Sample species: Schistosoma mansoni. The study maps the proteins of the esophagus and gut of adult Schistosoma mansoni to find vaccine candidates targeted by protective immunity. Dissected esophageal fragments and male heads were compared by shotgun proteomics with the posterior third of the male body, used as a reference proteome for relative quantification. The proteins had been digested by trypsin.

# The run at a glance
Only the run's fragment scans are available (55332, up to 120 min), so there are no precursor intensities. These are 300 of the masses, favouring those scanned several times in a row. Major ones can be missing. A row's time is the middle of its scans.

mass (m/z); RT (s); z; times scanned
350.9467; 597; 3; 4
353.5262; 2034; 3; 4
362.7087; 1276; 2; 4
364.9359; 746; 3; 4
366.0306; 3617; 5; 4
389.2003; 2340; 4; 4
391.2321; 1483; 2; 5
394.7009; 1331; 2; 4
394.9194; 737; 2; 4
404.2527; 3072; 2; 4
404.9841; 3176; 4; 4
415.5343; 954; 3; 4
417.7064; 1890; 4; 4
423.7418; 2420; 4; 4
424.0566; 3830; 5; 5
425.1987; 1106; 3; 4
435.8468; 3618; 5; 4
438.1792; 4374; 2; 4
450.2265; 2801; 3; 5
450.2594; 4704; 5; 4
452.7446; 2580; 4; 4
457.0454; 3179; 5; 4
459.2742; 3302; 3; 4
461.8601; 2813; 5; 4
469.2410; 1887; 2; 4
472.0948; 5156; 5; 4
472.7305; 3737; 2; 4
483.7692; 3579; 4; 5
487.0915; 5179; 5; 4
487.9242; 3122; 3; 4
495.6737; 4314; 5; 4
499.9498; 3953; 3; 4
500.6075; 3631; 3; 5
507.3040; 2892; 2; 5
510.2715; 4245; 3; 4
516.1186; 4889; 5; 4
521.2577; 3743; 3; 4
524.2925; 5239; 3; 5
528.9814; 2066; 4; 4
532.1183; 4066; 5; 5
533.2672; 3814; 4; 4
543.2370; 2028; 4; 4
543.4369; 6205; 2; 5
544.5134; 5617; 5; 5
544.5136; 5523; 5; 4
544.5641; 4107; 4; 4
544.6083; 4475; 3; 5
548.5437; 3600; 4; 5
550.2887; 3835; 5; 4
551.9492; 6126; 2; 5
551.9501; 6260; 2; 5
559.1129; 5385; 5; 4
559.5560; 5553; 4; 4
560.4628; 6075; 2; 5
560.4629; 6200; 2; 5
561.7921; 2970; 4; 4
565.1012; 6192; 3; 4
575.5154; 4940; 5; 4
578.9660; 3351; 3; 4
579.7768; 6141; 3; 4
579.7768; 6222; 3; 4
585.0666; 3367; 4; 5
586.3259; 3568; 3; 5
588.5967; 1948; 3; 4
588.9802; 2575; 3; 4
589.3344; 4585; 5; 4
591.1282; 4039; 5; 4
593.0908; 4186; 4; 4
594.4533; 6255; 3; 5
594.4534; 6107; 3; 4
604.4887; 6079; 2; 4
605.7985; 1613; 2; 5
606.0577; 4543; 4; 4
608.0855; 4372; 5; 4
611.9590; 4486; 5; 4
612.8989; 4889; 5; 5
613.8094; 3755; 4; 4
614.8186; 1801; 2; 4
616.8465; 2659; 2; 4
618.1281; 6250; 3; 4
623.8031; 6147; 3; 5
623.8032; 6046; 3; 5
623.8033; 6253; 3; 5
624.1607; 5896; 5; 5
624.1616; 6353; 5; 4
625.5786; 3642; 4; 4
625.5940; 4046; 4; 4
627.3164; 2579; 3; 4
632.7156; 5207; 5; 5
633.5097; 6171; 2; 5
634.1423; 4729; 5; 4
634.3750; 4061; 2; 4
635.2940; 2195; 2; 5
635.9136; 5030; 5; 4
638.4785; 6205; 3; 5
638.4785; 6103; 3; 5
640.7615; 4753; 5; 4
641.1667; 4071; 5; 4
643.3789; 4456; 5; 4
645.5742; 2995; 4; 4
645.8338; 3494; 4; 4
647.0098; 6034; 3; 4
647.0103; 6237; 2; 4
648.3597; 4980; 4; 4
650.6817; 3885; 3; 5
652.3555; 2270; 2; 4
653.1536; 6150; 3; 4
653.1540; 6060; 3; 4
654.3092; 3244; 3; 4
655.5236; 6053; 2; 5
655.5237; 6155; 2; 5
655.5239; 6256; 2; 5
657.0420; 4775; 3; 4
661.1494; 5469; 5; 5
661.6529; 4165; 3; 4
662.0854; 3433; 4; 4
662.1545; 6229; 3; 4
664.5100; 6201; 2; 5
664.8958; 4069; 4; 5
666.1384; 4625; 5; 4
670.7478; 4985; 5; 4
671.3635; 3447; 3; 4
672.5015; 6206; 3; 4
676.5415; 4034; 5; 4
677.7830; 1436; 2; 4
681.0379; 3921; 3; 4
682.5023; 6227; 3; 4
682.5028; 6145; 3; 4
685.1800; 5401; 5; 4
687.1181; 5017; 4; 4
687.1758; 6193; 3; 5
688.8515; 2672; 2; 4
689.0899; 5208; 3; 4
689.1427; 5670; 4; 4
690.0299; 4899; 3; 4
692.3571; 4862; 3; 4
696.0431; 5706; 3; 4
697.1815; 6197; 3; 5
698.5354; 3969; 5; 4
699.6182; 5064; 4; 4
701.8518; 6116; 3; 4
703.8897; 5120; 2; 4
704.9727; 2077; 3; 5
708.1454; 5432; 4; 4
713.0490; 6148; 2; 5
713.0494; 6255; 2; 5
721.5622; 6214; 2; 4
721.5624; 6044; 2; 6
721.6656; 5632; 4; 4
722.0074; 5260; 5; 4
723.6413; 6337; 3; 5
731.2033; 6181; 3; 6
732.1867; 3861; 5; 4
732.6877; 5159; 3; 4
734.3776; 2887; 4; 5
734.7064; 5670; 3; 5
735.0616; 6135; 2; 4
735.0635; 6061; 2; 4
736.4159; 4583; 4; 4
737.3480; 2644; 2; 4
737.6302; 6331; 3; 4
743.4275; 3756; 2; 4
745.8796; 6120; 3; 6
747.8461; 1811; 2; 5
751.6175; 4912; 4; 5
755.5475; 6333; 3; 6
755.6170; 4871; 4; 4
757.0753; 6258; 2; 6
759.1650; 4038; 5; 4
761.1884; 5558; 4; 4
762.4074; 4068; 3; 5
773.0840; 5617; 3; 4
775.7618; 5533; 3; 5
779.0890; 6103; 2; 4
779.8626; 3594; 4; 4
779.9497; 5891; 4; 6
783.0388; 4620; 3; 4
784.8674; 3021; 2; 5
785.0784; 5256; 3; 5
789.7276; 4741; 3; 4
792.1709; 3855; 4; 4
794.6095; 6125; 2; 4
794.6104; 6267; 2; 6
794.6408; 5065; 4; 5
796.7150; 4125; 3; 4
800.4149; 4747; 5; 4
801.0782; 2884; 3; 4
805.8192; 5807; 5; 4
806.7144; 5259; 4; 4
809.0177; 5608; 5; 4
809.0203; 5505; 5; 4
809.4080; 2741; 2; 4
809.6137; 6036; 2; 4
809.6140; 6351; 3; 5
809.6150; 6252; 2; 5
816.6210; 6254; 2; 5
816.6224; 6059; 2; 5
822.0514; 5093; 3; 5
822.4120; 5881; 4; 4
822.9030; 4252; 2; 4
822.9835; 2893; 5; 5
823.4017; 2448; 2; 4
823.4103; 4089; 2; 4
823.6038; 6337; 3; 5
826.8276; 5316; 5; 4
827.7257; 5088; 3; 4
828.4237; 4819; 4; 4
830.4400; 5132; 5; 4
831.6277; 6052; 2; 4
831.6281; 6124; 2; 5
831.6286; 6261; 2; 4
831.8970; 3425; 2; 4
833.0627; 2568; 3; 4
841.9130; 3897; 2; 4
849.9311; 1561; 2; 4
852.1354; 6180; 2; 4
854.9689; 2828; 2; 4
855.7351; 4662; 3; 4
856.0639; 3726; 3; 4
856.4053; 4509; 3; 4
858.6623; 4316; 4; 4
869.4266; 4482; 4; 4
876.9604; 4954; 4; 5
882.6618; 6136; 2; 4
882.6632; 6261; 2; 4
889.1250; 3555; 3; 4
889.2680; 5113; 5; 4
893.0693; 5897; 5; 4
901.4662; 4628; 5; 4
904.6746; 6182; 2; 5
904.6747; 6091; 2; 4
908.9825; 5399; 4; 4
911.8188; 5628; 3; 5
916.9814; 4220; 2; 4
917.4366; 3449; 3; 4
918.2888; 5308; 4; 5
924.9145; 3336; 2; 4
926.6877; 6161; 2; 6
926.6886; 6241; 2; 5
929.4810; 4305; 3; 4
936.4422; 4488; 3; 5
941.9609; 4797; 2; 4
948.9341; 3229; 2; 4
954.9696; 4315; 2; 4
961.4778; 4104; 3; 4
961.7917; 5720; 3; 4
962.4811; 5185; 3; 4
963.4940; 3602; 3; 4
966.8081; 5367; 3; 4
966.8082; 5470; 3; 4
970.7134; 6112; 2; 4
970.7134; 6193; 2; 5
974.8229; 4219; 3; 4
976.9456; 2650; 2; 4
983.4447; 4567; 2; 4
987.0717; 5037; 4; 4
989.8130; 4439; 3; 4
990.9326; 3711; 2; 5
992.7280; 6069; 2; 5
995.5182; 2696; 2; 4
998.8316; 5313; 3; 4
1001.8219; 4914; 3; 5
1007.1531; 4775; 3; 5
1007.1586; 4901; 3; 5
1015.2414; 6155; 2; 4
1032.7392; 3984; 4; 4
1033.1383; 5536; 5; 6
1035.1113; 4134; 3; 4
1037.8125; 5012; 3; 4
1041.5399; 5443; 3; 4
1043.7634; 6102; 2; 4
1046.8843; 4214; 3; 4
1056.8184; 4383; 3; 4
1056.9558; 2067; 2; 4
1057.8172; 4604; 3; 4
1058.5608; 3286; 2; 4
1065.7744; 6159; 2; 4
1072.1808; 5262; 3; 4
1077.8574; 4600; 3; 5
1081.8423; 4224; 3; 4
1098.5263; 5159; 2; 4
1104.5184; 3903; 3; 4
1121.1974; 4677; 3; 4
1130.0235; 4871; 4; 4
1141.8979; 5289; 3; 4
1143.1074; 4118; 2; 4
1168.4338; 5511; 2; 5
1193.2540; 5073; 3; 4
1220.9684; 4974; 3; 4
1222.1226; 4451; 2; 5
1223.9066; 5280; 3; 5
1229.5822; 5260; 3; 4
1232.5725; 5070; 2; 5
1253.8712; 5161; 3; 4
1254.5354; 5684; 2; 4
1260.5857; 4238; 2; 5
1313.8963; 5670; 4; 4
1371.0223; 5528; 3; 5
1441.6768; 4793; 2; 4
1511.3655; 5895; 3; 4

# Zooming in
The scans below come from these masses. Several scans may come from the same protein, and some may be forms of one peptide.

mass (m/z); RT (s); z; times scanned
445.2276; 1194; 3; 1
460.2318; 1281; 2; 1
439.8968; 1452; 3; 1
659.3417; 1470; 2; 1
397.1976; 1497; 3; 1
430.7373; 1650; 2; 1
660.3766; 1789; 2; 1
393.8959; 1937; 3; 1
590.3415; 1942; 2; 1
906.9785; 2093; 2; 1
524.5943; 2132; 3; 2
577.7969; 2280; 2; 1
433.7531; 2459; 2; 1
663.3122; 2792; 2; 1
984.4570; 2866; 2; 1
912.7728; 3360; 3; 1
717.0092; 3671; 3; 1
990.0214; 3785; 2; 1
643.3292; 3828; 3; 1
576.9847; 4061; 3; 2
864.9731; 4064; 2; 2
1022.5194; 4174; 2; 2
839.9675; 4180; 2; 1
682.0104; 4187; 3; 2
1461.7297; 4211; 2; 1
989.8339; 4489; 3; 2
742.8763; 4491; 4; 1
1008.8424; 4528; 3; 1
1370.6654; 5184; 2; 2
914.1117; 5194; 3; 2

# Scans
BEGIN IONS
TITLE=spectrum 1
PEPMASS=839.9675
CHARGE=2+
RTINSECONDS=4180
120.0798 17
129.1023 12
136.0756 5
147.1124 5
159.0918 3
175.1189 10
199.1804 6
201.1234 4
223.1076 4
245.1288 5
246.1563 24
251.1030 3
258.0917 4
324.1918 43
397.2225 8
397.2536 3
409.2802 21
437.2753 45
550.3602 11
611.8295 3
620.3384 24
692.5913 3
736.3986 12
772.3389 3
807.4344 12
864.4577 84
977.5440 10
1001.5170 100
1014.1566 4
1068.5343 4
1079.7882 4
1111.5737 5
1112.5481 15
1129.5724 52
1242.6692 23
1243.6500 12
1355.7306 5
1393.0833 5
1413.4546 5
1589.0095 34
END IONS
Sequence: [Gln->pyro-Glu]-QIVLLQHGAFTLEAR - very strong
Source protein: Heat shock protein 70 (Hsp70)-4, putative (C4QFX9)
Explained peaks:
175.1189 → y1
246.1563 → y2
736.3986 → y6
807.4344 → y7
864.4577 → y8
1001.5170 → y9
1129.5724 → y10
1242.6692 → y11
1355.7306 → y12
324.1918 → b3
437.2753 → b4
550.3602 → b5
1111.5737 → y10-18
1112.5481 → y10-17
409.2802 → a4
120.0798 → Imm-F

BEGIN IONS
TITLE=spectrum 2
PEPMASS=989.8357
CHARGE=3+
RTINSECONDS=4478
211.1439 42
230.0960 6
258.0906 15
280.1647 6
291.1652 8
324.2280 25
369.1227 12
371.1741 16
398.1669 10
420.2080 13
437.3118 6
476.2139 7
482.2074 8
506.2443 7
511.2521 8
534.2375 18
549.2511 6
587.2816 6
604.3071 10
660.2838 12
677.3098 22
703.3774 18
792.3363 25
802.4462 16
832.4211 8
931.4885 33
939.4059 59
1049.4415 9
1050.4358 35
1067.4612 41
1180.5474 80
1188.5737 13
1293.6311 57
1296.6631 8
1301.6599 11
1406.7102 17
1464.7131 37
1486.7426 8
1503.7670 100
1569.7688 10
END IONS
Sequence: VKDFNVVEPC[Carbamidomethyl]LYPIIIQFDQEEGSK - very strong
Source protein: Heat shock protein 70 (Hsp70)-4, putative (C4QFX9)
Explained peaks:
291.1652 → y3
420.2080 → y4
549.2511 → y5
677.3098 → y6
792.3363 → y7
939.4059 → y8
1067.4612 → y9
534.2375 → y9^2
1180.5474 → y10
1293.6311 → y11
1406.7102 → y12
1503.7670 → y13
604.3071 → b5
703.3774 → b6
802.4462 → b7
931.4885 → b8
1188.5737 → b10
1301.6599 → b11
1464.7131 → b12
660.2838 → y6-17
1050.4358 → y9-17
1486.7426 → y13-17
211.1439 → b2-17
587.2816 → b5-17
230.0960 → PC[Carbamidomethyl]-28 internal
258.0906 → PC[Carbamidomethyl] internal
324.2280 → PII internal
371.1741 → PC[Carbamidomethyl]L internal
437.3118 → PIII internal
476.2139 → DFNV internal

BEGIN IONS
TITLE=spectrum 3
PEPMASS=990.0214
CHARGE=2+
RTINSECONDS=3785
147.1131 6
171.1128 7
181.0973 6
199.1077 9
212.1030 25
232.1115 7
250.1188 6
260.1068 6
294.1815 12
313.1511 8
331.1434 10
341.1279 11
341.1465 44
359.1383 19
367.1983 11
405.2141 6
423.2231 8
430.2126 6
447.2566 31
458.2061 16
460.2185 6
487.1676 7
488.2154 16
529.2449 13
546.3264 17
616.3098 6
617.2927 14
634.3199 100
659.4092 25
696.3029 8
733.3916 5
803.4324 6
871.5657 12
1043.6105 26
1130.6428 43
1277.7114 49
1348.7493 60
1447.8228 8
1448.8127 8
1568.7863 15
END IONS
Sequence: ATPTC[Carbamidomethyl]VAFSGDLVLVGTAAK at M+1 - very strong
Source protein: Heat shock protein 70 (Hsp70)-4, putative (C4QFX9)
Explained peaks:
147.1131 → y1
447.2566 → y5
546.3264 → y6
659.4092 → y7
871.5657 → y9
1043.6105 → y11
1130.6428 → y12
1277.7114 → y13
1348.7493 → y14
1447.8228 → y15
331.1434 → C[Carbamidomethyl]VA internal
341.1279 → PTC[Carbamidomethyl]-18 internal
359.1383 → PTC[Carbamidomethyl] internal
405.2141 → VAFS internal
458.2061 → PTC[Carbamidomethyl]V internal
529.2449 → PTC[Carbamidomethyl]VA internal

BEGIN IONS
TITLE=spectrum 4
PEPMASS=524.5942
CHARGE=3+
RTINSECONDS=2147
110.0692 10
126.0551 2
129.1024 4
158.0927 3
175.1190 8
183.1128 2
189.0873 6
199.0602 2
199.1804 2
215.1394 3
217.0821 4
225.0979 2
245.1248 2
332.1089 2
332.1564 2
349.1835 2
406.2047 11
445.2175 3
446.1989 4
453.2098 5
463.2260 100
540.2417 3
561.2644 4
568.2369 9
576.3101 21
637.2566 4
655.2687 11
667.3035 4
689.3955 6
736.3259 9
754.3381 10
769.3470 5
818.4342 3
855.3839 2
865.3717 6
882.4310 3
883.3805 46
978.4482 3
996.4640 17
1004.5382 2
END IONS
Sequence: SEDVHSVELIGGSSR - very strong
Source protein: Heat shock protein 70 (Hsp70)-4, putative (C4QFX9)
Explained peaks:
175.1190 → y1
349.1835 → y3
406.2047 → y4
463.2260 → y5
576.3101 → y6
689.3955 → y7
818.4342 → y8
1004.5382 → y10
217.0821 → b2
332.1089 → b3
568.2369 → b5
655.2687 → b6
754.3381 → b7
883.3805 → b8
996.4640 → b9
158.0927 → y1-17
245.1248 → y2-17
332.1564 → y3-17
445.2175 → y5-18
446.1989 → y5-17
637.2566 → b6-18
736.3259 → b7-18
865.3717 → b8-18
978.4482 → b9-18
189.0873 → a2
540.2417 → a5
855.3839 → a8
225.0979 → HS internal
453.2098 → HSVE internal
110.0692 → Imm-H

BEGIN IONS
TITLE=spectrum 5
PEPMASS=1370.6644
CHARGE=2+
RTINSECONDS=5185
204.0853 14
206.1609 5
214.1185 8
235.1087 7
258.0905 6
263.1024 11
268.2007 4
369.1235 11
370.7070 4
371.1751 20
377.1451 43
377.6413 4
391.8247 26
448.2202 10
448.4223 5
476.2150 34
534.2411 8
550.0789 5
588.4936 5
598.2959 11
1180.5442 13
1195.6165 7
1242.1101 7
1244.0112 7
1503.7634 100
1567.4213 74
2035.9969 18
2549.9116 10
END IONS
Relative to scan 2, the neutral mass is about 227.17 Da lighter. Recurring here: scan 2's y10 and y13. Shifted by that mass: scan 2's b5 to 377.1451 (b3 here), b6 to 476.2150 (b4 here).
Sequence: DFNVVEPC[Carbamidomethyl]LYPIIIQFDQEEGSK - weak
Source protein: Heat shock protein 70 (Hsp70)-4, putative (C4QFX9), if the peptide is right
Explained peaks:
1180.5442 → y10
1503.7634 → y13
263.1024 → b2
377.1451 → b3
476.2150 → b4
235.1087 → a2
448.2202 → a4
214.1185 → NV internal
258.0905 → PC[Carbamidomethyl] internal
371.1751 → PC[Carbamidomethyl]L internal
534.2411 → PC[Carbamidomethyl]LY internal

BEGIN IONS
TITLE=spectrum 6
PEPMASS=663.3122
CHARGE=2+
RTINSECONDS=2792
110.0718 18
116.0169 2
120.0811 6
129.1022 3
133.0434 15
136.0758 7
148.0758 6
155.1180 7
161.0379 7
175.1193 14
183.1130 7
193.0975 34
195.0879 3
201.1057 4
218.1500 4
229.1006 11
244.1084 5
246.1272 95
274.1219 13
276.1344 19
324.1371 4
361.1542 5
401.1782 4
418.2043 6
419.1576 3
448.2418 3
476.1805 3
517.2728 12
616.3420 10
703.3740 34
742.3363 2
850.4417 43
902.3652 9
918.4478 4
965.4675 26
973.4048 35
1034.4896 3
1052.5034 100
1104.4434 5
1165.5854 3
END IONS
Sequence: C[Carbamidomethyl]LSDFSVVNER - very strong
Source protein: Heat shock protein 70 (Hsp70)-4, putative (C4QFX9)
Explained peaks:
175.1193 → y1
418.2043 → y3
517.2728 → y4
616.3420 → y5
703.3740 → y6
850.4417 → y7
965.4675 → y8
1052.5034 → y9
1165.5854 → y10
274.1219 → b2
361.1542 → b3
476.1805 → b4
401.1782 → y3-17
1034.4896 → y9-18
133.0434 → a1
246.1272 → a2
120.0811 → Imm-F

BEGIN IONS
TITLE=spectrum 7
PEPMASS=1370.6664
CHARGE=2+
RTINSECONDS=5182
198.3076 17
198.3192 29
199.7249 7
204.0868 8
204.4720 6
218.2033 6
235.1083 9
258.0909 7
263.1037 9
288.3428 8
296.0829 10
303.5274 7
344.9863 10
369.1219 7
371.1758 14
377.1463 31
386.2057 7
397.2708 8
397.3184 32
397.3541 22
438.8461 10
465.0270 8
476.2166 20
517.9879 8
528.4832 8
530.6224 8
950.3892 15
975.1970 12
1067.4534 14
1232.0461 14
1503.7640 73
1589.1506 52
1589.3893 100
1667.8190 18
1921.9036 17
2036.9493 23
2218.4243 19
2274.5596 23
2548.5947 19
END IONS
Against scan 2, the neutral mass is about 227.17 Da lighter. Recurring here: that scan's y9 and y13. Shifted by that mass: scan 2's b5 to 377.1463 (b3 here), b6 to 476.2166 (b4 here).
Sequence: DFNVVEPC[Carbamidomethyl]LYPIIIQFDQEEGSK - weak
Source protein: Heat shock protein 70 (Hsp70)-4, putative (C4QFX9), if the peptide is right
Explained peaks:
1067.4534 → y9
1503.7640 → y13
263.1037 → b2
377.1463 → b3
476.2166 → b4
1921.9036 → y16-18
235.1083 → a2
371.1758 → PC[Carbamidomethyl]L internal

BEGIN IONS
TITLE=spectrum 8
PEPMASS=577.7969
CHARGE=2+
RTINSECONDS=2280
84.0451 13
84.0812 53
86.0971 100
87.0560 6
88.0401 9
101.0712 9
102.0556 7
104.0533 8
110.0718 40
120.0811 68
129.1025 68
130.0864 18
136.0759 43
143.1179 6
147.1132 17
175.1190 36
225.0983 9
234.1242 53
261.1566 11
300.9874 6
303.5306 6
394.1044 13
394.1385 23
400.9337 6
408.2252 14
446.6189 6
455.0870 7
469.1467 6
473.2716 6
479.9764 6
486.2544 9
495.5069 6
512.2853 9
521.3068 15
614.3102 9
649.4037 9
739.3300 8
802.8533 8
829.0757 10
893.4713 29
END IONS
Sequence: NFDEKLFNK - very strong
Source protein: Heat shock protein 70 (Hsp70)-4, putative (C4QFX9)
Explained peaks:
147.1132 → y1
261.1566 → y2
408.2252 → y3
521.3068 → y4
649.4037 → y5
893.4713 → y7
129.1025 → y1-18
130.0864 → y1-17
87.0560 → a1
234.1242 → a2
486.2544 → DEKL internal
84.0451 → Imm-E-18
84.0812 → Imm-K-17
86.0971 → Imm-L/I
88.0401 → Imm-D
102.0556 → Imm-E
120.0811 → Imm-F

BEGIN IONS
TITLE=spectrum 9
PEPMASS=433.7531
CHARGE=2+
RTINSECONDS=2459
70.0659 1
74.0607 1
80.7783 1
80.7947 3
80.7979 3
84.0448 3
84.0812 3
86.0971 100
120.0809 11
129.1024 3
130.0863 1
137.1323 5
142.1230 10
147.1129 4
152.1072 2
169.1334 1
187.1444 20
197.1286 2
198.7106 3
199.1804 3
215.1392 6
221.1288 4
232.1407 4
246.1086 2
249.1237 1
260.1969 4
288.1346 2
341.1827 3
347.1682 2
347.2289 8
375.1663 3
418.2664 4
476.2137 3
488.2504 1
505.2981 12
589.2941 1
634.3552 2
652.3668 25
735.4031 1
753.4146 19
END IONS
Sequence: ITFSASLK - very strong
Source protein: Heat shock protein 70 (Hsp70)-4, putative (C4QFX9)
Explained peaks:
147.1129 → y1
260.1969 → y2
347.2289 → y3
418.2664 → y4
505.2981 → y5
652.3668 → y6
753.4146 → y7
215.1392 → b2
129.1024 → y1-18
130.0863 → y1-17
634.3552 → y6-18
735.4031 → y7-18
197.1286 → b2-18
589.2941 → b6-18
187.1444 → a2
221.1288 → TF-28 internal
246.1086 → SAS internal
249.1237 → TF internal
74.0607 → Imm-T
84.0812 → Imm-K-17
86.0971 → Imm-L/I
120.0809 → Imm-F

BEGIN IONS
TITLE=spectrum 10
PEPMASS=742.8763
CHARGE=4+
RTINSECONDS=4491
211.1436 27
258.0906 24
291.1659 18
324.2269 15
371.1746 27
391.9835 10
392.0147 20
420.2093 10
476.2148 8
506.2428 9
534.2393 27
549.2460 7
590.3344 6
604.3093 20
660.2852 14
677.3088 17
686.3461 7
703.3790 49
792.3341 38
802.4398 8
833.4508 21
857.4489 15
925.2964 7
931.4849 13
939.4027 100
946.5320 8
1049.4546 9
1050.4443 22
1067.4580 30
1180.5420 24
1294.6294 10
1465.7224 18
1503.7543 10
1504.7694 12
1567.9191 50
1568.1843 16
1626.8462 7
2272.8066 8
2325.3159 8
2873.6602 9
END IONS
Sequence: VKDFNVVEPC[Carbamidomethyl]LYPIIIQFDQEEGSK at M+1 - very strong
Source protein: Heat shock protein 70 (Hsp70)-4, putative (C4QFX9)
Explained peaks:
291.1659 → y3
420.2093 → y4
549.2460 → y5
677.3088 → y6
792.3341 → y7
939.4027 → y8
1067.4580 → y9
534.2393 → y9^2
1180.5420 → y10
1503.7543 → y13
604.3093 → b5
703.3790 → b6
802.4398 → b7
931.4849 → b8
660.2852 → y6-17
1049.4546 → y9-18
1050.4443 → y9-17
211.1436 → b2-17
686.3461 → b6-17
258.0906 → PC[Carbamidomethyl] internal
324.2269 → PII internal
371.1746 → PC[Carbamidomethyl]L internal
476.2148 → DFNV internal
1504.7694 → y13 isotope

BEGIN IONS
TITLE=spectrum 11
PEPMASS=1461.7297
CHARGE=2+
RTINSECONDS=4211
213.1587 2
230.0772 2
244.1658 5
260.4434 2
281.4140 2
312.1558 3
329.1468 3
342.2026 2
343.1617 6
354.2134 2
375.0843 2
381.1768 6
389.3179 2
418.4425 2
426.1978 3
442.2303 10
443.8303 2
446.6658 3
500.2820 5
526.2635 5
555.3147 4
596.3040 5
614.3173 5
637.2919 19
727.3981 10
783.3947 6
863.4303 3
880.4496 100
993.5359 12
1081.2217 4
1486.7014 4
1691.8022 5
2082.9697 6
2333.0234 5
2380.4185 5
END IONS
Sequence: LVNDITAIGTAYGFYNTDLPPADQQPK - strong
Source protein: Heat shock protein 70 (Hsp70)-4, putative (C4QFX9)
Explained peaks:
244.1658 → y2
500.2820 → y4
783.3947 → y7
880.4496 → y8
993.5359 → y9
1486.7014 → y13
2082.9697 → y19
213.1587 → b2
442.2303 → b4
555.3147 → b5
727.3981 → b7
354.2134 → y3-18
863.4303 → y8-17
230.0772 → ND internal
329.1468 → VND internal
343.1617 → NDI internal
381.1768 → PPAD internal
637.2919 → PPADQQ internal

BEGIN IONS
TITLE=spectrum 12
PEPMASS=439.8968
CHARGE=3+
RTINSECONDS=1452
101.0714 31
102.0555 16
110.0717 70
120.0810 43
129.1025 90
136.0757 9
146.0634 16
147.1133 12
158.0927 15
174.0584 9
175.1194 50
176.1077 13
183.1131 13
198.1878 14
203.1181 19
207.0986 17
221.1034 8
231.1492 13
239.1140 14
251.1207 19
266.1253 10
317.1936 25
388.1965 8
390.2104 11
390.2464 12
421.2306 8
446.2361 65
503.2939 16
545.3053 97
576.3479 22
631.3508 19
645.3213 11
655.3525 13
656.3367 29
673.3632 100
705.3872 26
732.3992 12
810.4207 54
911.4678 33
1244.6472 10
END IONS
Sequence: KFMTHQVEAAR - very strong
Source protein: Heat shock protein 70 (Hsp70)-4, putative (C4QFX9)
Explained peaks:
175.1194 → y1
317.1936 → y3
446.2361 → y4
545.3053 → y5
673.3632 → y6
810.4207 → y7
911.4678 → y8
645.3213 → b5
158.0927 → y1-17
655.3525 → y6-18
656.3367 → y6-17
221.1034 → TH-18 internal
239.1140 → TH internal
266.1253 → HQ internal
101.0714 → Imm-Q
102.0555 → Imm-E
110.0717 → Imm-H
120.0810 → Imm-F

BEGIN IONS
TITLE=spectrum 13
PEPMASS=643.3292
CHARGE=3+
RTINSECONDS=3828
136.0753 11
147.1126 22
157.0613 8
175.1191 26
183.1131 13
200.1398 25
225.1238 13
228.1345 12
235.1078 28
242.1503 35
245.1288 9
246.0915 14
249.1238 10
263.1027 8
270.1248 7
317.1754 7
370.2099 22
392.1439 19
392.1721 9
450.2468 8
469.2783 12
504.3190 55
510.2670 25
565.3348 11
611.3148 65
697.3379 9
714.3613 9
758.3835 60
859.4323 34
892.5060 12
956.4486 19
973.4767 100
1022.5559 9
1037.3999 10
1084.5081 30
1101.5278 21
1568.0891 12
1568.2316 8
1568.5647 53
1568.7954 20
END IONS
Sequence: LQQVMNIQNTFTSFTR - very strong
Source protein: Heat shock protein 70 (Hsp70)-4, putative (C4QFX9)
Explained peaks:
175.1191 → y1
510.2670 → y4
611.3148 → y5
758.3835 → y6
859.4323 → y7
973.4767 → y8
1101.5278 → y9
242.1503 → b2
370.2099 → b3
469.2783 → b4
714.3613 → b6
956.4486 → y8-17
1084.5081 → y9-17
225.1238 → b2-17
697.3379 → b6-17
200.1398 → QV-28 internal
228.1345 → QV internal
235.1078 → SF internal
246.0915 → MN internal
249.1238 → TF internal

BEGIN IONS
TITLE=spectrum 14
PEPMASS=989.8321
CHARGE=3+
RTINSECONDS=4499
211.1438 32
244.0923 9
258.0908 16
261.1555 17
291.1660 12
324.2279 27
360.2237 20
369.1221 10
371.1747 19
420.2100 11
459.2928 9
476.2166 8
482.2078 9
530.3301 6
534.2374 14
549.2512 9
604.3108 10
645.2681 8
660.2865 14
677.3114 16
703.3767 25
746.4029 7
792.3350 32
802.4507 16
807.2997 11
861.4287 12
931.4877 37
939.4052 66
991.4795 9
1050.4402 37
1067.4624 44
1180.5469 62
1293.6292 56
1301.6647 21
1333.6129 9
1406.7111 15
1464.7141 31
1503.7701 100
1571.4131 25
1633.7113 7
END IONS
Same precursor as scan 2 and at about the same time. The peaks in common include that scan's y7, y8, y9, y9^2, y10, y11, y12 and y13.
Sequence: VKDFNVVEPC[Carbamidomethyl]LYPIIIQFDQEEGSK - very strong
Source protein: Heat shock protein 70 (Hsp70)-4, putative (C4QFX9)
Explained peaks:
291.1660 → y3
420.2100 → y4
549.2512 → y5
677.3114 → y6
792.3350 → y7
939.4052 → y8
1067.4624 → y9
534.2374 → y9^2
1180.5469 → y10
1293.6292 → y11
1406.7111 → y12
1503.7701 → y13
604.3108 → b5
703.3767 → b6
802.4507 → b7
931.4877 → b8
1301.6647 → b11
1464.7141 → b12
660.2865 → y6-17
1050.4402 → y9-17
211.1438 → b2-17
244.0923 → DQ internal
258.0908 → PC[Carbamidomethyl] internal
324.2279 → PII internal
371.1747 → PC[Carbamidomethyl]L internal
476.2166 → DFNV internal

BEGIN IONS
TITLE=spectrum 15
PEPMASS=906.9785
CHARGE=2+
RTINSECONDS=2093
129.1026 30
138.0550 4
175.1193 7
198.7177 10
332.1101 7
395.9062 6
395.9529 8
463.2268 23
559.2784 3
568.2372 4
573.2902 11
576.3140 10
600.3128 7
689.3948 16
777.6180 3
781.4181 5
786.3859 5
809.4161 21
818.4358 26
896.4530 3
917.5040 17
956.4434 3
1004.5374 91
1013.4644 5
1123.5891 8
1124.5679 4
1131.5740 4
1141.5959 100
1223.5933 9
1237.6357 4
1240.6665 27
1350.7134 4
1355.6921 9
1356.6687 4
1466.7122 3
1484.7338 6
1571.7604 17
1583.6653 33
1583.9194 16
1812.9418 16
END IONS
Compared with scan 4, this peptide measures about 241.18 Da heavier. Shared peaks include scan 4's y1, y5, y6, y7, y8 and y10. Moved by the same mass: that scan's b3 to 573.2902 (b5 here), b5 to 809.4161 (b7 here), b6 to 896.4530 (b8 here), b8 to 1124.5679 (b10 here), b9 to 1237.6357 (b11 here).
Sequence: LKSEDVHSVELIGGSSR - very strong
Source protein: Heat shock protein 70 (Hsp70)-4, putative (C4QFX9)
Explained peaks:
175.1193 → y1
463.2268 → y5
576.3140 → y6
689.3948 → y7
818.4358 → y8
917.5040 → y9
1004.5374 → y10
1141.5959 → y11
1240.6665 → y12
1355.6921 → y13
1484.7338 → y14
1571.7604 → y15
786.3859 → y15^2
573.2902 → b5
809.4161 → b7
896.4530 → b8
1124.5679 → b10
1237.6357 → b11
559.2784 → y6-17
1123.5891 → y11-18
1466.7122 → y14-18
781.4181 → a7
1812.9418 → parent
332.1101 → SED internal

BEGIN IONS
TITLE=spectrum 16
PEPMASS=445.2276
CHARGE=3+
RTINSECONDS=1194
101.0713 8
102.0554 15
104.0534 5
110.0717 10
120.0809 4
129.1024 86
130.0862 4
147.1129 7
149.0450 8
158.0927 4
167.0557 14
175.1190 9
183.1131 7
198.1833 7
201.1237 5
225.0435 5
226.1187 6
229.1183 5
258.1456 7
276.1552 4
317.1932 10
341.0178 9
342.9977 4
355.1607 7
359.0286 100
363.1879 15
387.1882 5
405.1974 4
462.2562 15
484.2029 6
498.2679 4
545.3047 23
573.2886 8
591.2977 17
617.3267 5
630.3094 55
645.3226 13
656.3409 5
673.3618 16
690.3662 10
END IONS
Compared with scan 12, the neutral mass is about 15.99 Da heavier. The peaks in common include scan 12's y1, y3, y5 and y6.
Sequence: KFM[Oxidation]THQVEAAR - strong
Source protein: Heat shock protein 70 (Hsp70)-4, putative (C4QFX9)
Explained peaks:
175.1190 → y1
317.1932 → y3
545.3047 → y5
673.3618 → y6
158.0927 → y1-17
656.3409 → y6-17
405.1974 → b3-18
101.0713 → Imm-Q
102.0554 → Imm-E
104.0534 → Imm-M
110.0717 → Imm-H
120.0809 → Imm-F

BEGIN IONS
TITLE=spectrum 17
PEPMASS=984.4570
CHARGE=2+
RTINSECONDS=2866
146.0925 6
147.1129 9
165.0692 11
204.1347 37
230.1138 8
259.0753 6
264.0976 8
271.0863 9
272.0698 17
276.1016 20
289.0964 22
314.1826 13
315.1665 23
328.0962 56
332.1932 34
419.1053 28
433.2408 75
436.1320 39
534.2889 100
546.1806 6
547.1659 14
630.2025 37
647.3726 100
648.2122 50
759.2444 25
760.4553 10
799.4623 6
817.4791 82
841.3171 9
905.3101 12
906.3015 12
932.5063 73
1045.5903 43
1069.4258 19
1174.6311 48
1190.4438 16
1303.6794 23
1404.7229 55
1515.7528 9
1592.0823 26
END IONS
Sequence: QC[Carbamidomethyl]M[Oxidation]QTEEIDGILTTQGK - very strong
Source protein: Heat shock protein 70 (Hsp70)-4, putative (C4QFX9)
Explained peaks:
147.1129 → y1
204.1347 → y2
332.1932 → y3
433.2408 → y4
534.2889 → y5
647.3726 → y6
760.4553 → y7
817.4791 → y8
932.5063 → y9
1045.5903 → y10
1174.6311 → y11
1303.6794 → y12
1404.7229 → y13
289.0964 → b2
436.1320 → b3
314.1826 → y3-18
315.1665 → y3-17
799.4623 → y8-18
1515.7528 → y14-17
271.0863 → b2-18
272.0698 → b2-17
419.1053 → b3-17
546.1806 → b4-18
547.1659 → b4-17
648.2122 → b5-17
905.3101 → b7-18
906.3015 → b7-17
1190.4438 → b10-18
230.1138 → QT internal
276.1016 → M[Oxidation]Q internal

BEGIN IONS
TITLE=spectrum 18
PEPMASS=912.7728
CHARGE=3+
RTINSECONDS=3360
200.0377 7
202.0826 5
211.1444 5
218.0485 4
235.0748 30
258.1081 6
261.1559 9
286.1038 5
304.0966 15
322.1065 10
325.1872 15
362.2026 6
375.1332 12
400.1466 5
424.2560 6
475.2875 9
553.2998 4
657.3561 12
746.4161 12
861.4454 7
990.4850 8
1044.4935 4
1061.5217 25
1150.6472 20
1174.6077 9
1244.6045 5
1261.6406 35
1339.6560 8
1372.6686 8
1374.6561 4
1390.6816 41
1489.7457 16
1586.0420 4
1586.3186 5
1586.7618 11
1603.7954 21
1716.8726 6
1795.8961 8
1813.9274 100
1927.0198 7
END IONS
Sequence: SM[Oxidation]SANSSELPINVESLAEDRDLTNK - very strong
Source protein: Heat shock protein 70 (Hsp70)-4, putative (C4QFX9)
Explained peaks:
261.1559 → y2
362.2026 → y3
475.2875 → y4
746.4161 → y6
861.4454 → y7
990.4850 → y8
1061.5217 → y9
1174.6077 → y10
1261.6406 → y11
1390.6816 → y12
1489.7457 → y13
1603.7954 → y14
1716.8726 → y15
1813.9274 → y16
1927.0198 → y17
235.0748 → b2
322.1065 → b3
1044.4935 → y9-17
1244.6045 → y11-17
1372.6686 → y12-18
1586.7618 → y14-17
258.1081 → b3-64
304.0966 → b3-18
375.1332 → b4-18
202.0826 → NS internal
211.1444 → LP internal
325.1872 → PIN internal
424.2560 → PINV internal
553.2998 → PINVE internal

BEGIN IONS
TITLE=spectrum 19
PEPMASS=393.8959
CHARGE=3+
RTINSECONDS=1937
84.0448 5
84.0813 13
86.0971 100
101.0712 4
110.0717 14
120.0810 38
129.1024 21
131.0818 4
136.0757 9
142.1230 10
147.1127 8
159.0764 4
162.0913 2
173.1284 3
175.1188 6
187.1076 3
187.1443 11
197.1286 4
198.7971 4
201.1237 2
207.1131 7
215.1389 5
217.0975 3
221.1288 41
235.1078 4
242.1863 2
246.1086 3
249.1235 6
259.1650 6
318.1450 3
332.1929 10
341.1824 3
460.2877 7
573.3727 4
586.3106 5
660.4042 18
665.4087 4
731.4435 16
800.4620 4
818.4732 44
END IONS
Relative to scan 9, the neutral mass is about 313.17 Da heavier. The peaks in common include scan 9's b2 and y1. Moved by the same mass: scan 9's y2 to 573.3727 (y5 here), y3 to 660.4042 (y6 here), y4 to 731.4435 (y7 here), y5 to 818.4732 (y8 here).
Sequence: ITFSASLKGQK - very strong
Source protein: Heat shock protein 70 (Hsp70)-4, putative (C4QFX9)
Explained peaks:
147.1127 → y1
332.1929 → y3
460.2877 → y4
573.3727 → y5
660.4042 → y6
731.4435 → y7
818.4732 → y8
215.1389 → b2
129.1024 → y1-18
800.4620 → y8-18
197.1286 → b2-18
187.1443 → a2
131.0818 → SA-28 internal
159.0764 → SA internal
173.1284 → SL-28 internal
201.1237 → SL internal
207.1131 → FS-28 internal
217.0975 → FS-18 internal
221.1288 → TF-28 internal
235.1078 → FS internal
242.1863 → LK internal
246.1086 → SAS internal
249.1235 → TF internal
84.0448 → Imm-Q-17
84.0813 → Imm-K-17
86.0971 → Imm-L/I
101.0712 → Imm-Q
120.0810 → Imm-F

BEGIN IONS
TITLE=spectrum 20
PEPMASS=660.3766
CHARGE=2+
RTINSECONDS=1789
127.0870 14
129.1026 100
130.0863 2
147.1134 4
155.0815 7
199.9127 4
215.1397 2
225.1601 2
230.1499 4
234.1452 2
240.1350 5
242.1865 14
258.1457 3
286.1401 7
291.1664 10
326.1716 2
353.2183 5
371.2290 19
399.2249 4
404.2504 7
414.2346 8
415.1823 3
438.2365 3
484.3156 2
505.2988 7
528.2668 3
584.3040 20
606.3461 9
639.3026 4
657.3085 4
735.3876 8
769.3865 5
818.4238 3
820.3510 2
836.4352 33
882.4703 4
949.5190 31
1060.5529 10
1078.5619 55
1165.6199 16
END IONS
Sequence: LKEITETTIGSK - very strong
Source protein: Heat shock protein 70 (Hsp70)-4, putative (C4QFX9)
Explained peaks:
147.1134 → y1
234.1452 → y2
291.1664 → y3
404.2504 → y4
505.2988 → y5
606.3461 → y6
735.3876 → y7
836.4352 → y8
949.5190 → y9
1078.5619 → y10
242.1865 → b2
371.2290 → b3
484.3156 → b4
129.1026 → y1-18
130.0863 → y1-17
818.4238 → y8-18
1060.5529 → y10-18
225.1601 → b2-17
353.2183 → b3-18
399.2249 → b7-18^2
215.1397 → IT internal
230.1499 → KE-28 internal
240.1350 → KE-18 internal
258.1457 → KE internal

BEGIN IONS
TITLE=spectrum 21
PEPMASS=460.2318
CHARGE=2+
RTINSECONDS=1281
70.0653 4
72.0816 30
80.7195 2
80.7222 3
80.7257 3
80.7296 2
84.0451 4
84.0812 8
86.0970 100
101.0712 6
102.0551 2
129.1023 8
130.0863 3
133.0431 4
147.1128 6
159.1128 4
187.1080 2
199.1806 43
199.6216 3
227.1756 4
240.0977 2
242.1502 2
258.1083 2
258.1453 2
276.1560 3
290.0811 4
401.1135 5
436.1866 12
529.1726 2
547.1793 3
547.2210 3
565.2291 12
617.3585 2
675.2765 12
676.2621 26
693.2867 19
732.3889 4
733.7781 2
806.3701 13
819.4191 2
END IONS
Sequence: LLQEC[Carbamidomethyl]EK - very strong
Source protein: Heat shock protein 70 (Hsp70)-4, putative (C4QFX9)
Explained peaks:
147.1128 → y1
276.1560 → y2
436.1866 → y3
565.2291 → y4
693.2867 → y5
806.3701 → y6
227.1756 → b2
129.1023 → y1-18
130.0863 → y1-17
258.1453 → y2-18
547.2210 → y4-18
675.2765 → y5-18
676.2621 → y5-17
199.1806 → a2
240.0977 → QE-18 internal
242.1502 → LQ internal
258.1083 → QE internal
290.0811 → EC[Carbamidomethyl] internal
547.1793 → QEC[Carbamidomethyl]E internal
84.0451 → Imm-E-18
84.0812 → Imm-K-17
86.0970 → Imm-L/I
101.0712 → Imm-Q
102.0551 → Imm-E
133.0431 → Imm-C(cam)

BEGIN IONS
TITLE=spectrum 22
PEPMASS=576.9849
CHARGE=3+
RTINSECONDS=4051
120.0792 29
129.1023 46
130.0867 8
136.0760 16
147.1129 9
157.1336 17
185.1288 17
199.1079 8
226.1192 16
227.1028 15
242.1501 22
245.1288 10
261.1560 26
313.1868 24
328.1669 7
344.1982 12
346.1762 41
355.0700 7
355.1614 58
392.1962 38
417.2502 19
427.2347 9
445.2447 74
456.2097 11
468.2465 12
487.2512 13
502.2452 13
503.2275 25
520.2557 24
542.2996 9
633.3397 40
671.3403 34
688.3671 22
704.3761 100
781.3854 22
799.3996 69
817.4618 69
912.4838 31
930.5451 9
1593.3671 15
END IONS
Sequence: TPFVPEQILAIQMNK - very strong
Source protein: Heat shock protein 70 (Hsp70)-4, putative (C4QFX9)
Explained peaks:
147.1129 → y1
261.1560 → y2
392.1962 → y3
520.2557 → y4
633.3397 → y5
704.3761 → y6
817.4618 → y7
930.5451 → y8
199.1079 → b2
346.1762 → b3
445.2447 → b4
542.2996 → b5
671.3403 → b6
799.3996 → b7
912.4838 → b8
129.1023 → y1-18
130.0867 → y1-17
502.2452 → y4-18
503.2275 → y4-17
328.1669 → b3-18
427.2347 → b4-18
781.3854 → b7-18
417.2502 → a4
157.1336 → LA-28 internal
185.1288 → LA internal
227.1028 → PE internal
242.1501 → QI internal
245.1288 → PF internal
313.1868 → AIQ internal
344.1982 → PFV internal
355.1614 → PEQ internal
468.2465 → PEQI internal
120.0792 → Imm-F

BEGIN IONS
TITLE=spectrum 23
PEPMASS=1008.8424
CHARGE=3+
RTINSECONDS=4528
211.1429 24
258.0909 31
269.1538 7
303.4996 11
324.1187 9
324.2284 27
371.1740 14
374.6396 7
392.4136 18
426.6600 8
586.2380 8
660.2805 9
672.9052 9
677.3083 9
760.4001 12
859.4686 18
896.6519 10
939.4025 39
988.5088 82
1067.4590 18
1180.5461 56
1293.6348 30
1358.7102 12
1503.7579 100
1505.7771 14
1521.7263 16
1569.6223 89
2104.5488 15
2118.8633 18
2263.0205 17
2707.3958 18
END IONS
Sequence: [Carbamidomethyl]-VKDFNVVEPC[Carbamidomethyl]LYPIIIQFDQEEGSK - very weak
Source protein: Heat shock protein 70 (Hsp70)-4, putative (C4QFX9), if the peptide is right
Explained peaks:
677.3083 → y6
939.4025 → y8
1067.4590 → y9
1180.5461 → y10
1293.6348 → y11
1503.7579 → y13
760.4001 → b6
859.4686 → b7
988.5088 → b8
1521.7263 → b12
660.2805 → y6-17
211.1429 → PI internal
258.0909 → PC[Carbamidomethyl] internal
324.2284 → PII internal
371.1740 → PC[Carbamidomethyl]L internal

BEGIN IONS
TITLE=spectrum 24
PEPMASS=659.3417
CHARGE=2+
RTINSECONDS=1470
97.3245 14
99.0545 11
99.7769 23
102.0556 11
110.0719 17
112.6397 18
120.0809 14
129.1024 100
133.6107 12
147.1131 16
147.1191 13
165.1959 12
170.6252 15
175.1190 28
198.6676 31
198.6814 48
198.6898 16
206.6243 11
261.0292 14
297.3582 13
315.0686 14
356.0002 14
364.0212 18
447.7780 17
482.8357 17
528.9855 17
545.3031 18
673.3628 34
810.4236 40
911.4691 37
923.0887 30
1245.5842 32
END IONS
The same neutral mass as scan 12, in a different charge state and at about the same time. The peaks in common include scan 12's y1, y5, y6, y7 and y8.
Sequence: KFMTHQVEAAR - very strong
Source protein: Heat shock protein 70 (Hsp70)-4, putative (C4QFX9)
Explained peaks:
175.1190 → y1
545.3031 → y5
673.3628 → y6
810.4236 → y7
911.4691 → y8
102.0556 → Imm-E
110.0719 → Imm-H
120.0809 → Imm-F

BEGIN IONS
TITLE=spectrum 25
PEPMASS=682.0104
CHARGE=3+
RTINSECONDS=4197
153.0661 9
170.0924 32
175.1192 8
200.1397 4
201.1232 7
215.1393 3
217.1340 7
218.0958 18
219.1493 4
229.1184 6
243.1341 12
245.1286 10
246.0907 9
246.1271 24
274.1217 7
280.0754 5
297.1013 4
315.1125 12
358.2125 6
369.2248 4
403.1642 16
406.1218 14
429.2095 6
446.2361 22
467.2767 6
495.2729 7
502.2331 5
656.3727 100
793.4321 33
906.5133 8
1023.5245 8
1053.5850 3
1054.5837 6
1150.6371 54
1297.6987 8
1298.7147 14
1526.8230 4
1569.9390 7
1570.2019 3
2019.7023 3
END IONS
Sequence: NMC[Carbamidomethyl]IEVFPFLHPIPSSR - very strong
Source protein: Heat shock protein 70 (Hsp70)-4, putative (C4QFX9)
Explained peaks:
175.1192 → y1
446.2361 → y4
656.3727 → y6
793.4321 → y7
906.5133 → y8
1053.5850 → y9
1150.6371 → y10
1297.6987 → y11
246.0907 → b2
406.1218 → b3
429.2095 → y4-17
218.0958 → a2
201.1232 → EV-28 internal
215.1393 → IE-28 internal
217.1340 → FP-28 internal
229.1184 → EV internal
243.1341 → IE internal
245.1286 → FP internal
246.1271 → C[Carbamidomethyl]I-28 internal
274.1217 → C[Carbamidomethyl]I internal
358.2125 → PFL internal
403.1642 → C[Carbamidomethyl]IE internal
495.2729 → PFLH internal
502.2331 → C[Carbamidomethyl]IEV internal

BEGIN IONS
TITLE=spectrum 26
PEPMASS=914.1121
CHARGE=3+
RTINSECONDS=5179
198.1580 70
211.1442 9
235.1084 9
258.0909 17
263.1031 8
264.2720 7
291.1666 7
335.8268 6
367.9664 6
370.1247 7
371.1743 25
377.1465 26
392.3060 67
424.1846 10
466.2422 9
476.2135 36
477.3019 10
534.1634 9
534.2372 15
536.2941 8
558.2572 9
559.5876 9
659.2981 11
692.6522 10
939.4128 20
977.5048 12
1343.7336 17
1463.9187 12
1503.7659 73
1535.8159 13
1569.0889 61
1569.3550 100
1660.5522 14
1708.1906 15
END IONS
Relative to scan 14, this peptide measures about 227.16 Da lighter. Shared peaks include scan 14's y3, y8, y9^2 and y13. Moved by the same mass: scan 14's b5 to 377.1465 (b3 here), b6 to 476.2135 (b4 here).
Sequence: DFNVVEPC[Carbamidomethyl]LYPIIIQFDQEEGSK - strong
Source protein: Heat shock protein 70 (Hsp70)-4, putative (C4QFX9)
Explained peaks:
291.1666 → y3
939.4128 → y8
534.2372 → y9^2
1503.7659 → y13
263.1031 → b2
377.1465 → b3
476.2135 → b4
659.2981 → y6-18
558.2572 → b5-17
235.1084 → a2
371.1743 → PC[Carbamidomethyl]L internal

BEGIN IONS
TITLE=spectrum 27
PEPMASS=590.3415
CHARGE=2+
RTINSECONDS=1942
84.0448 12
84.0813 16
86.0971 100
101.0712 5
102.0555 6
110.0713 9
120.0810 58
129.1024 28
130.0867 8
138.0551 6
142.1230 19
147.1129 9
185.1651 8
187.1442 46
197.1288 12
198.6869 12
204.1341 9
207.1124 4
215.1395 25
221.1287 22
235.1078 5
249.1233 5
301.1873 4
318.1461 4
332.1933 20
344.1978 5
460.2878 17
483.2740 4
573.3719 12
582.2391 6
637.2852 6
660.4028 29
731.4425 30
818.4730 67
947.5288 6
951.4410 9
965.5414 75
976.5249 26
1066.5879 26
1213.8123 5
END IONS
The same neutral mass as scan 19, in a different charge state and at about the same time. The peaks in common include scan 19's b2, y1, y3, y4, y5, y6, y7 and y8.
Sequence: ITFSASLKGQK - very strong
Source protein: Heat shock protein 70 (Hsp70)-4, putative (C4QFX9)
Explained peaks:
147.1129 → y1
332.1933 → y3
460.2878 → y4
573.3719 → y5
660.4028 → y6
731.4425 → y7
818.4730 → y8
965.5414 → y9
483.2740 → y9^2
1066.5879 → y10
215.1395 → b2
129.1024 → y1-18
130.0867 → y1-17
947.5288 → y9-18
197.1288 → b2-18
344.1978 → b3-18
187.1442 → a2
207.1124 → FS-28 internal
221.1287 → TF-28 internal
235.1078 → FS internal
249.1233 → TF internal
84.0448 → Imm-Q-17
84.0813 → Imm-K-17
86.0971 → Imm-L/I
101.0712 → Imm-Q
120.0810 → Imm-F

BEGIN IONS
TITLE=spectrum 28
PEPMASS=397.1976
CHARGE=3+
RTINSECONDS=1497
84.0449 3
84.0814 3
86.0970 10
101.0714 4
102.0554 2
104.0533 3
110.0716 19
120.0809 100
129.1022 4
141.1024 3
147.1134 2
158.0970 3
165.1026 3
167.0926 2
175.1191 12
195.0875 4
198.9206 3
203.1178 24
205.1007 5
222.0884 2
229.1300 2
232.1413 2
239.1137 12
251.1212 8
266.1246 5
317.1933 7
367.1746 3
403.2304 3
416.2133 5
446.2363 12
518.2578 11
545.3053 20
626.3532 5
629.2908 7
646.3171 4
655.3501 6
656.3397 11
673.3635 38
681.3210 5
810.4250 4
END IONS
Relative to scan 12, the neutral mass is about 128.10 Da lighter. Shared peaks include that scan's y1, y3, y4, y5, y6 and y7.
Sequence: FMTHQVEAAR - very strong
Source protein: Heat shock protein 70 (Hsp70)-4, putative (C4QFX9)
Explained peaks:
175.1191 → y1
317.1933 → y3
446.2363 → y4
545.3053 → y5
673.3635 → y6
810.4250 → y7
229.1300 → y2-17
655.3501 → y6-18
656.3397 → y6-17
251.1212 → a2
239.1137 → TH internal
266.1246 → HQ internal
367.1746 → THQ internal
84.0449 → Imm-E-18
101.0714 → Imm-Q
102.0554 → Imm-E
104.0533 → Imm-M
110.0716 → Imm-H
120.0809 → Imm-F

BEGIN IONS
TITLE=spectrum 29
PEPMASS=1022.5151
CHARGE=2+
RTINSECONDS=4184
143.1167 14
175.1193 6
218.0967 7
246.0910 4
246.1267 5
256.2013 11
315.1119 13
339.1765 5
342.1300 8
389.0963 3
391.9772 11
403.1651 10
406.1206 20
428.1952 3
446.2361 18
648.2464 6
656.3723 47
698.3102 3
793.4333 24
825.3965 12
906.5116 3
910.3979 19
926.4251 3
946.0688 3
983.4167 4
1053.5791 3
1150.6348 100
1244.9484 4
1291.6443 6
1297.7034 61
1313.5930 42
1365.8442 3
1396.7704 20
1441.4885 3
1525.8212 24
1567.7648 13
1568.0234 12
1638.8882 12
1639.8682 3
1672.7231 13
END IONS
The same neutral mass as scan 25, in a different charge state and at about the same time. Shared peaks include that scan's y1, y4, y6, y7, y8, y9, y10 and y11.
Sequence: NMC[Carbamidomethyl]IEVFPFLHPIPSSR - very strong
Source protein: Heat shock protein 70 (Hsp70)-4, putative (C4QFX9)
Explained peaks:
175.1193 → y1
446.2361 → y4
656.3723 → y6
793.4333 → y7
906.5116 → y8
1053.5791 → y9
1150.6348 → y10
1297.7034 → y11
1396.7704 → y12
1525.8212 → y13
1638.8882 → y14
246.0910 → b2
406.1206 → b3
648.2464 → b5
389.0963 → b3-17
218.0967 → a2
403.1651 → C[Carbamidomethyl]IE internal

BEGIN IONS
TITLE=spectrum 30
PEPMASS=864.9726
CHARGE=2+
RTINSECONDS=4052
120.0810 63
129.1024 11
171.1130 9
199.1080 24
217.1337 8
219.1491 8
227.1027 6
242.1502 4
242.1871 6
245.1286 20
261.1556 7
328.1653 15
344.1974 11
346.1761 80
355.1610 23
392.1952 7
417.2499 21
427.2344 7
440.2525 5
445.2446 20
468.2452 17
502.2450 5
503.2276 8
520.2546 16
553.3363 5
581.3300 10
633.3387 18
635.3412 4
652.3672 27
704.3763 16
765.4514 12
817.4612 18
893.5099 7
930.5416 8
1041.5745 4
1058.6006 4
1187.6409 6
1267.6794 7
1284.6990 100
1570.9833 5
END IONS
The same neutral mass as scan 22, in a different charge state and at about the same time. The peaks in common include that scan's b4, y2, y3, y4, y5, y6, y7 and y8.
Sequence: TPFVPEQILAIQMNK - very strong
Source protein: Heat shock protein 70 (Hsp70)-4, putative (C4QFX9)
Explained peaks:
261.1556 → y2
392.1952 → y3
520.2546 → y4
633.3387 → y5
704.3763 → y6
817.4612 → y7
930.5416 → y8
1058.6006 → y9
1187.6409 → y10
1284.6990 → y11
199.1080 → b2
346.1761 → b3
445.2446 → b4
129.1024 → y1-18
502.2450 → y4-18
503.2276 → y4-17
1041.5745 → y9-17
1267.6794 → y11-17
328.1653 → b3-18
427.2344 → b4-18
171.1130 → a2
417.2499 → a4
217.1337 → PF-28 internal
227.1027 → PE internal
242.1502 → QI internal
245.1286 → PF internal
344.1974 → PFV internal
355.1610 → PEQ internal
468.2452 → PEQI internal
581.3300 → PEQIL internal
652.3672 → PEQILA internal
120.0810 → Imm-F

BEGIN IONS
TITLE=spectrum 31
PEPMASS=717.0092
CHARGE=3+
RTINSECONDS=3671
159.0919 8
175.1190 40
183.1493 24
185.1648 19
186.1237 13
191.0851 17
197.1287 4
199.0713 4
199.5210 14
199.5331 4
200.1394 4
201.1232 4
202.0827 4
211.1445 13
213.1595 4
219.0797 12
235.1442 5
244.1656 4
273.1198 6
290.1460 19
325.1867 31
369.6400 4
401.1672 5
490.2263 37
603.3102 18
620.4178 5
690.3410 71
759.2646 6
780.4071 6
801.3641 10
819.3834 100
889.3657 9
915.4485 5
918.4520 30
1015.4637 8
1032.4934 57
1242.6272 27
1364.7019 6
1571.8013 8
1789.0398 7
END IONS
Sequence: SMSANSSELPINVESLAEDR - very strong
Source protein: Heat shock protein 70 (Hsp70)-4, putative (C4QFX9)
Explained peaks:
175.1190 → y1
290.1460 → y2
490.2263 → y4
603.3102 → y5
690.3410 → y6
819.3834 → y7
918.4520 → y8
1032.4934 → y9
1242.6272 → y11
1571.8013 → y14
219.0797 → b2
273.1198 → y2-17
1015.4637 → y9-17
889.3657 → b9-18
191.0851 → a2
183.1493 → LP-28 internal
201.1232 → SL internal
202.0827 → NS internal
211.1445 → LP internal
325.1867 → PIN internal

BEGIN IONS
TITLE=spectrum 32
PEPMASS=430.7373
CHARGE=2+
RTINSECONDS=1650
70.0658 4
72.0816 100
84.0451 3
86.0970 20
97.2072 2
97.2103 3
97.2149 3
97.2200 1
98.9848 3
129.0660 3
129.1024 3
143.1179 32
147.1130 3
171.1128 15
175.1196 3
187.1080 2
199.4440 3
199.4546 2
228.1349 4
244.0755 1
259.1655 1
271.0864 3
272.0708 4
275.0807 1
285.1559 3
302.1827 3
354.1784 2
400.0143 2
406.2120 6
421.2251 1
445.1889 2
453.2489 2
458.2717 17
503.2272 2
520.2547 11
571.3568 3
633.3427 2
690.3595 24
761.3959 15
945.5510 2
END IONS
Sequence: VAGLNC[Carbamidomethyl]VK - very strong
Source protein: Heat shock protein 70 (Hsp70)-4, putative (C4QFX9)
Explained peaks:
147.1130 → y1
406.2120 → y3
520.2547 → y4
633.3427 → y5
690.3595 → y6
761.3959 → y7
171.1128 → b2
228.1349 → b3
129.1024 → y1-18
503.2272 → y4-17
143.1179 → a2
129.0660 → AG internal
275.0807 → NC[Carbamidomethyl] internal
285.1559 → GLN internal
445.1889 → GLNC[Carbamidomethyl] internal
72.0816 → Imm-V
86.0970 → Imm-L/I

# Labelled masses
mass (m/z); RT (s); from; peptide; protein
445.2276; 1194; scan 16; KFM[Oxidation]THQVEAAR; Heat shock protein 70 (Hsp70)-4, putative (C4QFX9)
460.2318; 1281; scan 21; LLQEC[Carbamidomethyl]EK; Heat shock protein 70 (Hsp70)-4, putative (C4QFX9)
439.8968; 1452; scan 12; KFMTHQVEAAR; Heat shock protein 70 (Hsp70)-4, putative (C4QFX9)
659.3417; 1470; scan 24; KFMTHQVEAAR; Heat shock protein 70 (Hsp70)-4, putative (C4QFX9)
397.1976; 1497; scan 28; FMTHQVEAAR; Heat shock protein 70 (Hsp70)-4, putative (C4QFX9)
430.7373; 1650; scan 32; VAGLNC[Carbamidomethyl]VK; Heat shock protein 70 (Hsp70)-4, putative (C4QFX9)
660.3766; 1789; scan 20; LKEITETTIGSK; Heat shock protein 70 (Hsp70)-4, putative (C4QFX9)
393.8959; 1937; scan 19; ITFSASLKGQK; Heat shock protein 70 (Hsp70)-4, putative (C4QFX9)
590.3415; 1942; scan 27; ITFSASLKGQK; Heat shock protein 70 (Hsp70)-4, putative (C4QFX9)
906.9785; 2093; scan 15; LKSEDVHSVELIGGSSR; Heat shock protein 70 (Hsp70)-4, putative (C4QFX9)
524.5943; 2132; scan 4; SEDVHSVELIGGSSR; Heat shock protein 70 (Hsp70)-4, putative (C4QFX9)
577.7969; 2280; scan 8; NFDEKLFNK; Heat shock protein 70 (Hsp70)-4, putative (C4QFX9)
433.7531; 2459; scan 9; ITFSASLK; Heat shock protein 70 (Hsp70)-4, putative (C4QFX9)
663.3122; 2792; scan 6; C[Carbamidomethyl]LSDFSVVNER; Heat shock protein 70 (Hsp70)-4, putative (C4QFX9)
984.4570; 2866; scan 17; QC[Carbamidomethyl]M[Oxidation]QTEEIDGILTTQGK; Heat shock protein 70 (Hsp70)-4, putative (C4QFX9)
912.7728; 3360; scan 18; SM[Oxidation]SANSSELPINVESLAEDRDLTNK; Heat shock protein 70 (Hsp70)-4, putative (C4QFX9)
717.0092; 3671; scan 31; SMSANSSELPINVESLAEDR; Heat shock protein 70 (Hsp70)-4, putative (C4QFX9)
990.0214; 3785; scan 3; ATPTC[Carbamidomethyl]VAFSGDLVLVGTAAK at M+1; Heat shock protein 70 (Hsp70)-4, putative (C4QFX9)
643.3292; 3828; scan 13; LQQVMNIQNTFTSFTR; Heat shock protein 70 (Hsp70)-4, putative (C4QFX9)
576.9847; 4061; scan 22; TPFVPEQILAIQMNK; Heat shock protein 70 (Hsp70)-4, putative (C4QFX9)
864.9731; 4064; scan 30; TPFVPEQILAIQMNK; Heat shock protein 70 (Hsp70)-4, putative (C4QFX9)
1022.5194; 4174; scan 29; NMC[Carbamidomethyl]IEVFPFLHPIPSSR; Heat shock protein 70 (Hsp70)-4, putative (C4QFX9)
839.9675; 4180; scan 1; [Gln->pyro-Glu]-QIVLLQHGAFTLEAR; Heat shock protein 70 (Hsp70)-4, putative (C4QFX9)
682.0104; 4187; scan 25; NMC[Carbamidomethyl]IEVFPFLHPIPSSR; Heat shock protein 70 (Hsp70)-4, putative (C4QFX9)
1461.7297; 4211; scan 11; LVNDITAIGTAYGFYNTDLPPADQQPK; Heat shock protein 70 (Hsp70)-4, putative (C4QFX9)
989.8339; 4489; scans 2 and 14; VKDFNVVEPC[Carbamidomethyl]LYPIIIQFDQEEGSK; Heat shock protein 70 (Hsp70)-4, putative (C4QFX9)
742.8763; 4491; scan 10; VKDFNVVEPC[Carbamidomethyl]LYPIIIQFDQEEGSK at M+1; Heat shock protein 70 (Hsp70)-4, putative (C4QFX9)
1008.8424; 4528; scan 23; [Carbamidomethyl]-VKDFNVVEPC[Carbamidomethyl]LYPIIIQFDQEEGSK (only a guess); Heat shock protein 70 (Hsp70)-4, putative (C4QFX9), if the peptide is right
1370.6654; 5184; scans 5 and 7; DFNVVEPC[Carbamidomethyl]LYPIIIQFDQEEGSK (uncertain); Heat shock protein 70 (Hsp70)-4, putative (C4QFX9), if the peptide is right
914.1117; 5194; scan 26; DFNVVEPC[Carbamidomethyl]LYPIIIQFDQEEGSK; Heat shock protein 70 (Hsp70)-4, putative (C4QFX9)

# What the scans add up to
- Scans 1, 2, 3, 4, 6, 8, 9, 10, 11, 12, 13, 14, 15, 16, 17, 18, 19, 20, 21, 22, 24, 25, 26, 27, 28, 29, 30, 31 and 32: 22 peptides of Heat shock protein 70 (Hsp70)-4, putative (C4QFX9). These scans cover residues 36-71, 76-97, 101-138, 164-198, 237-245, 268-274, 278-302, 332-348 and 391-464 of its 847 residues. Scans 5, 7 and 23 may belong here too.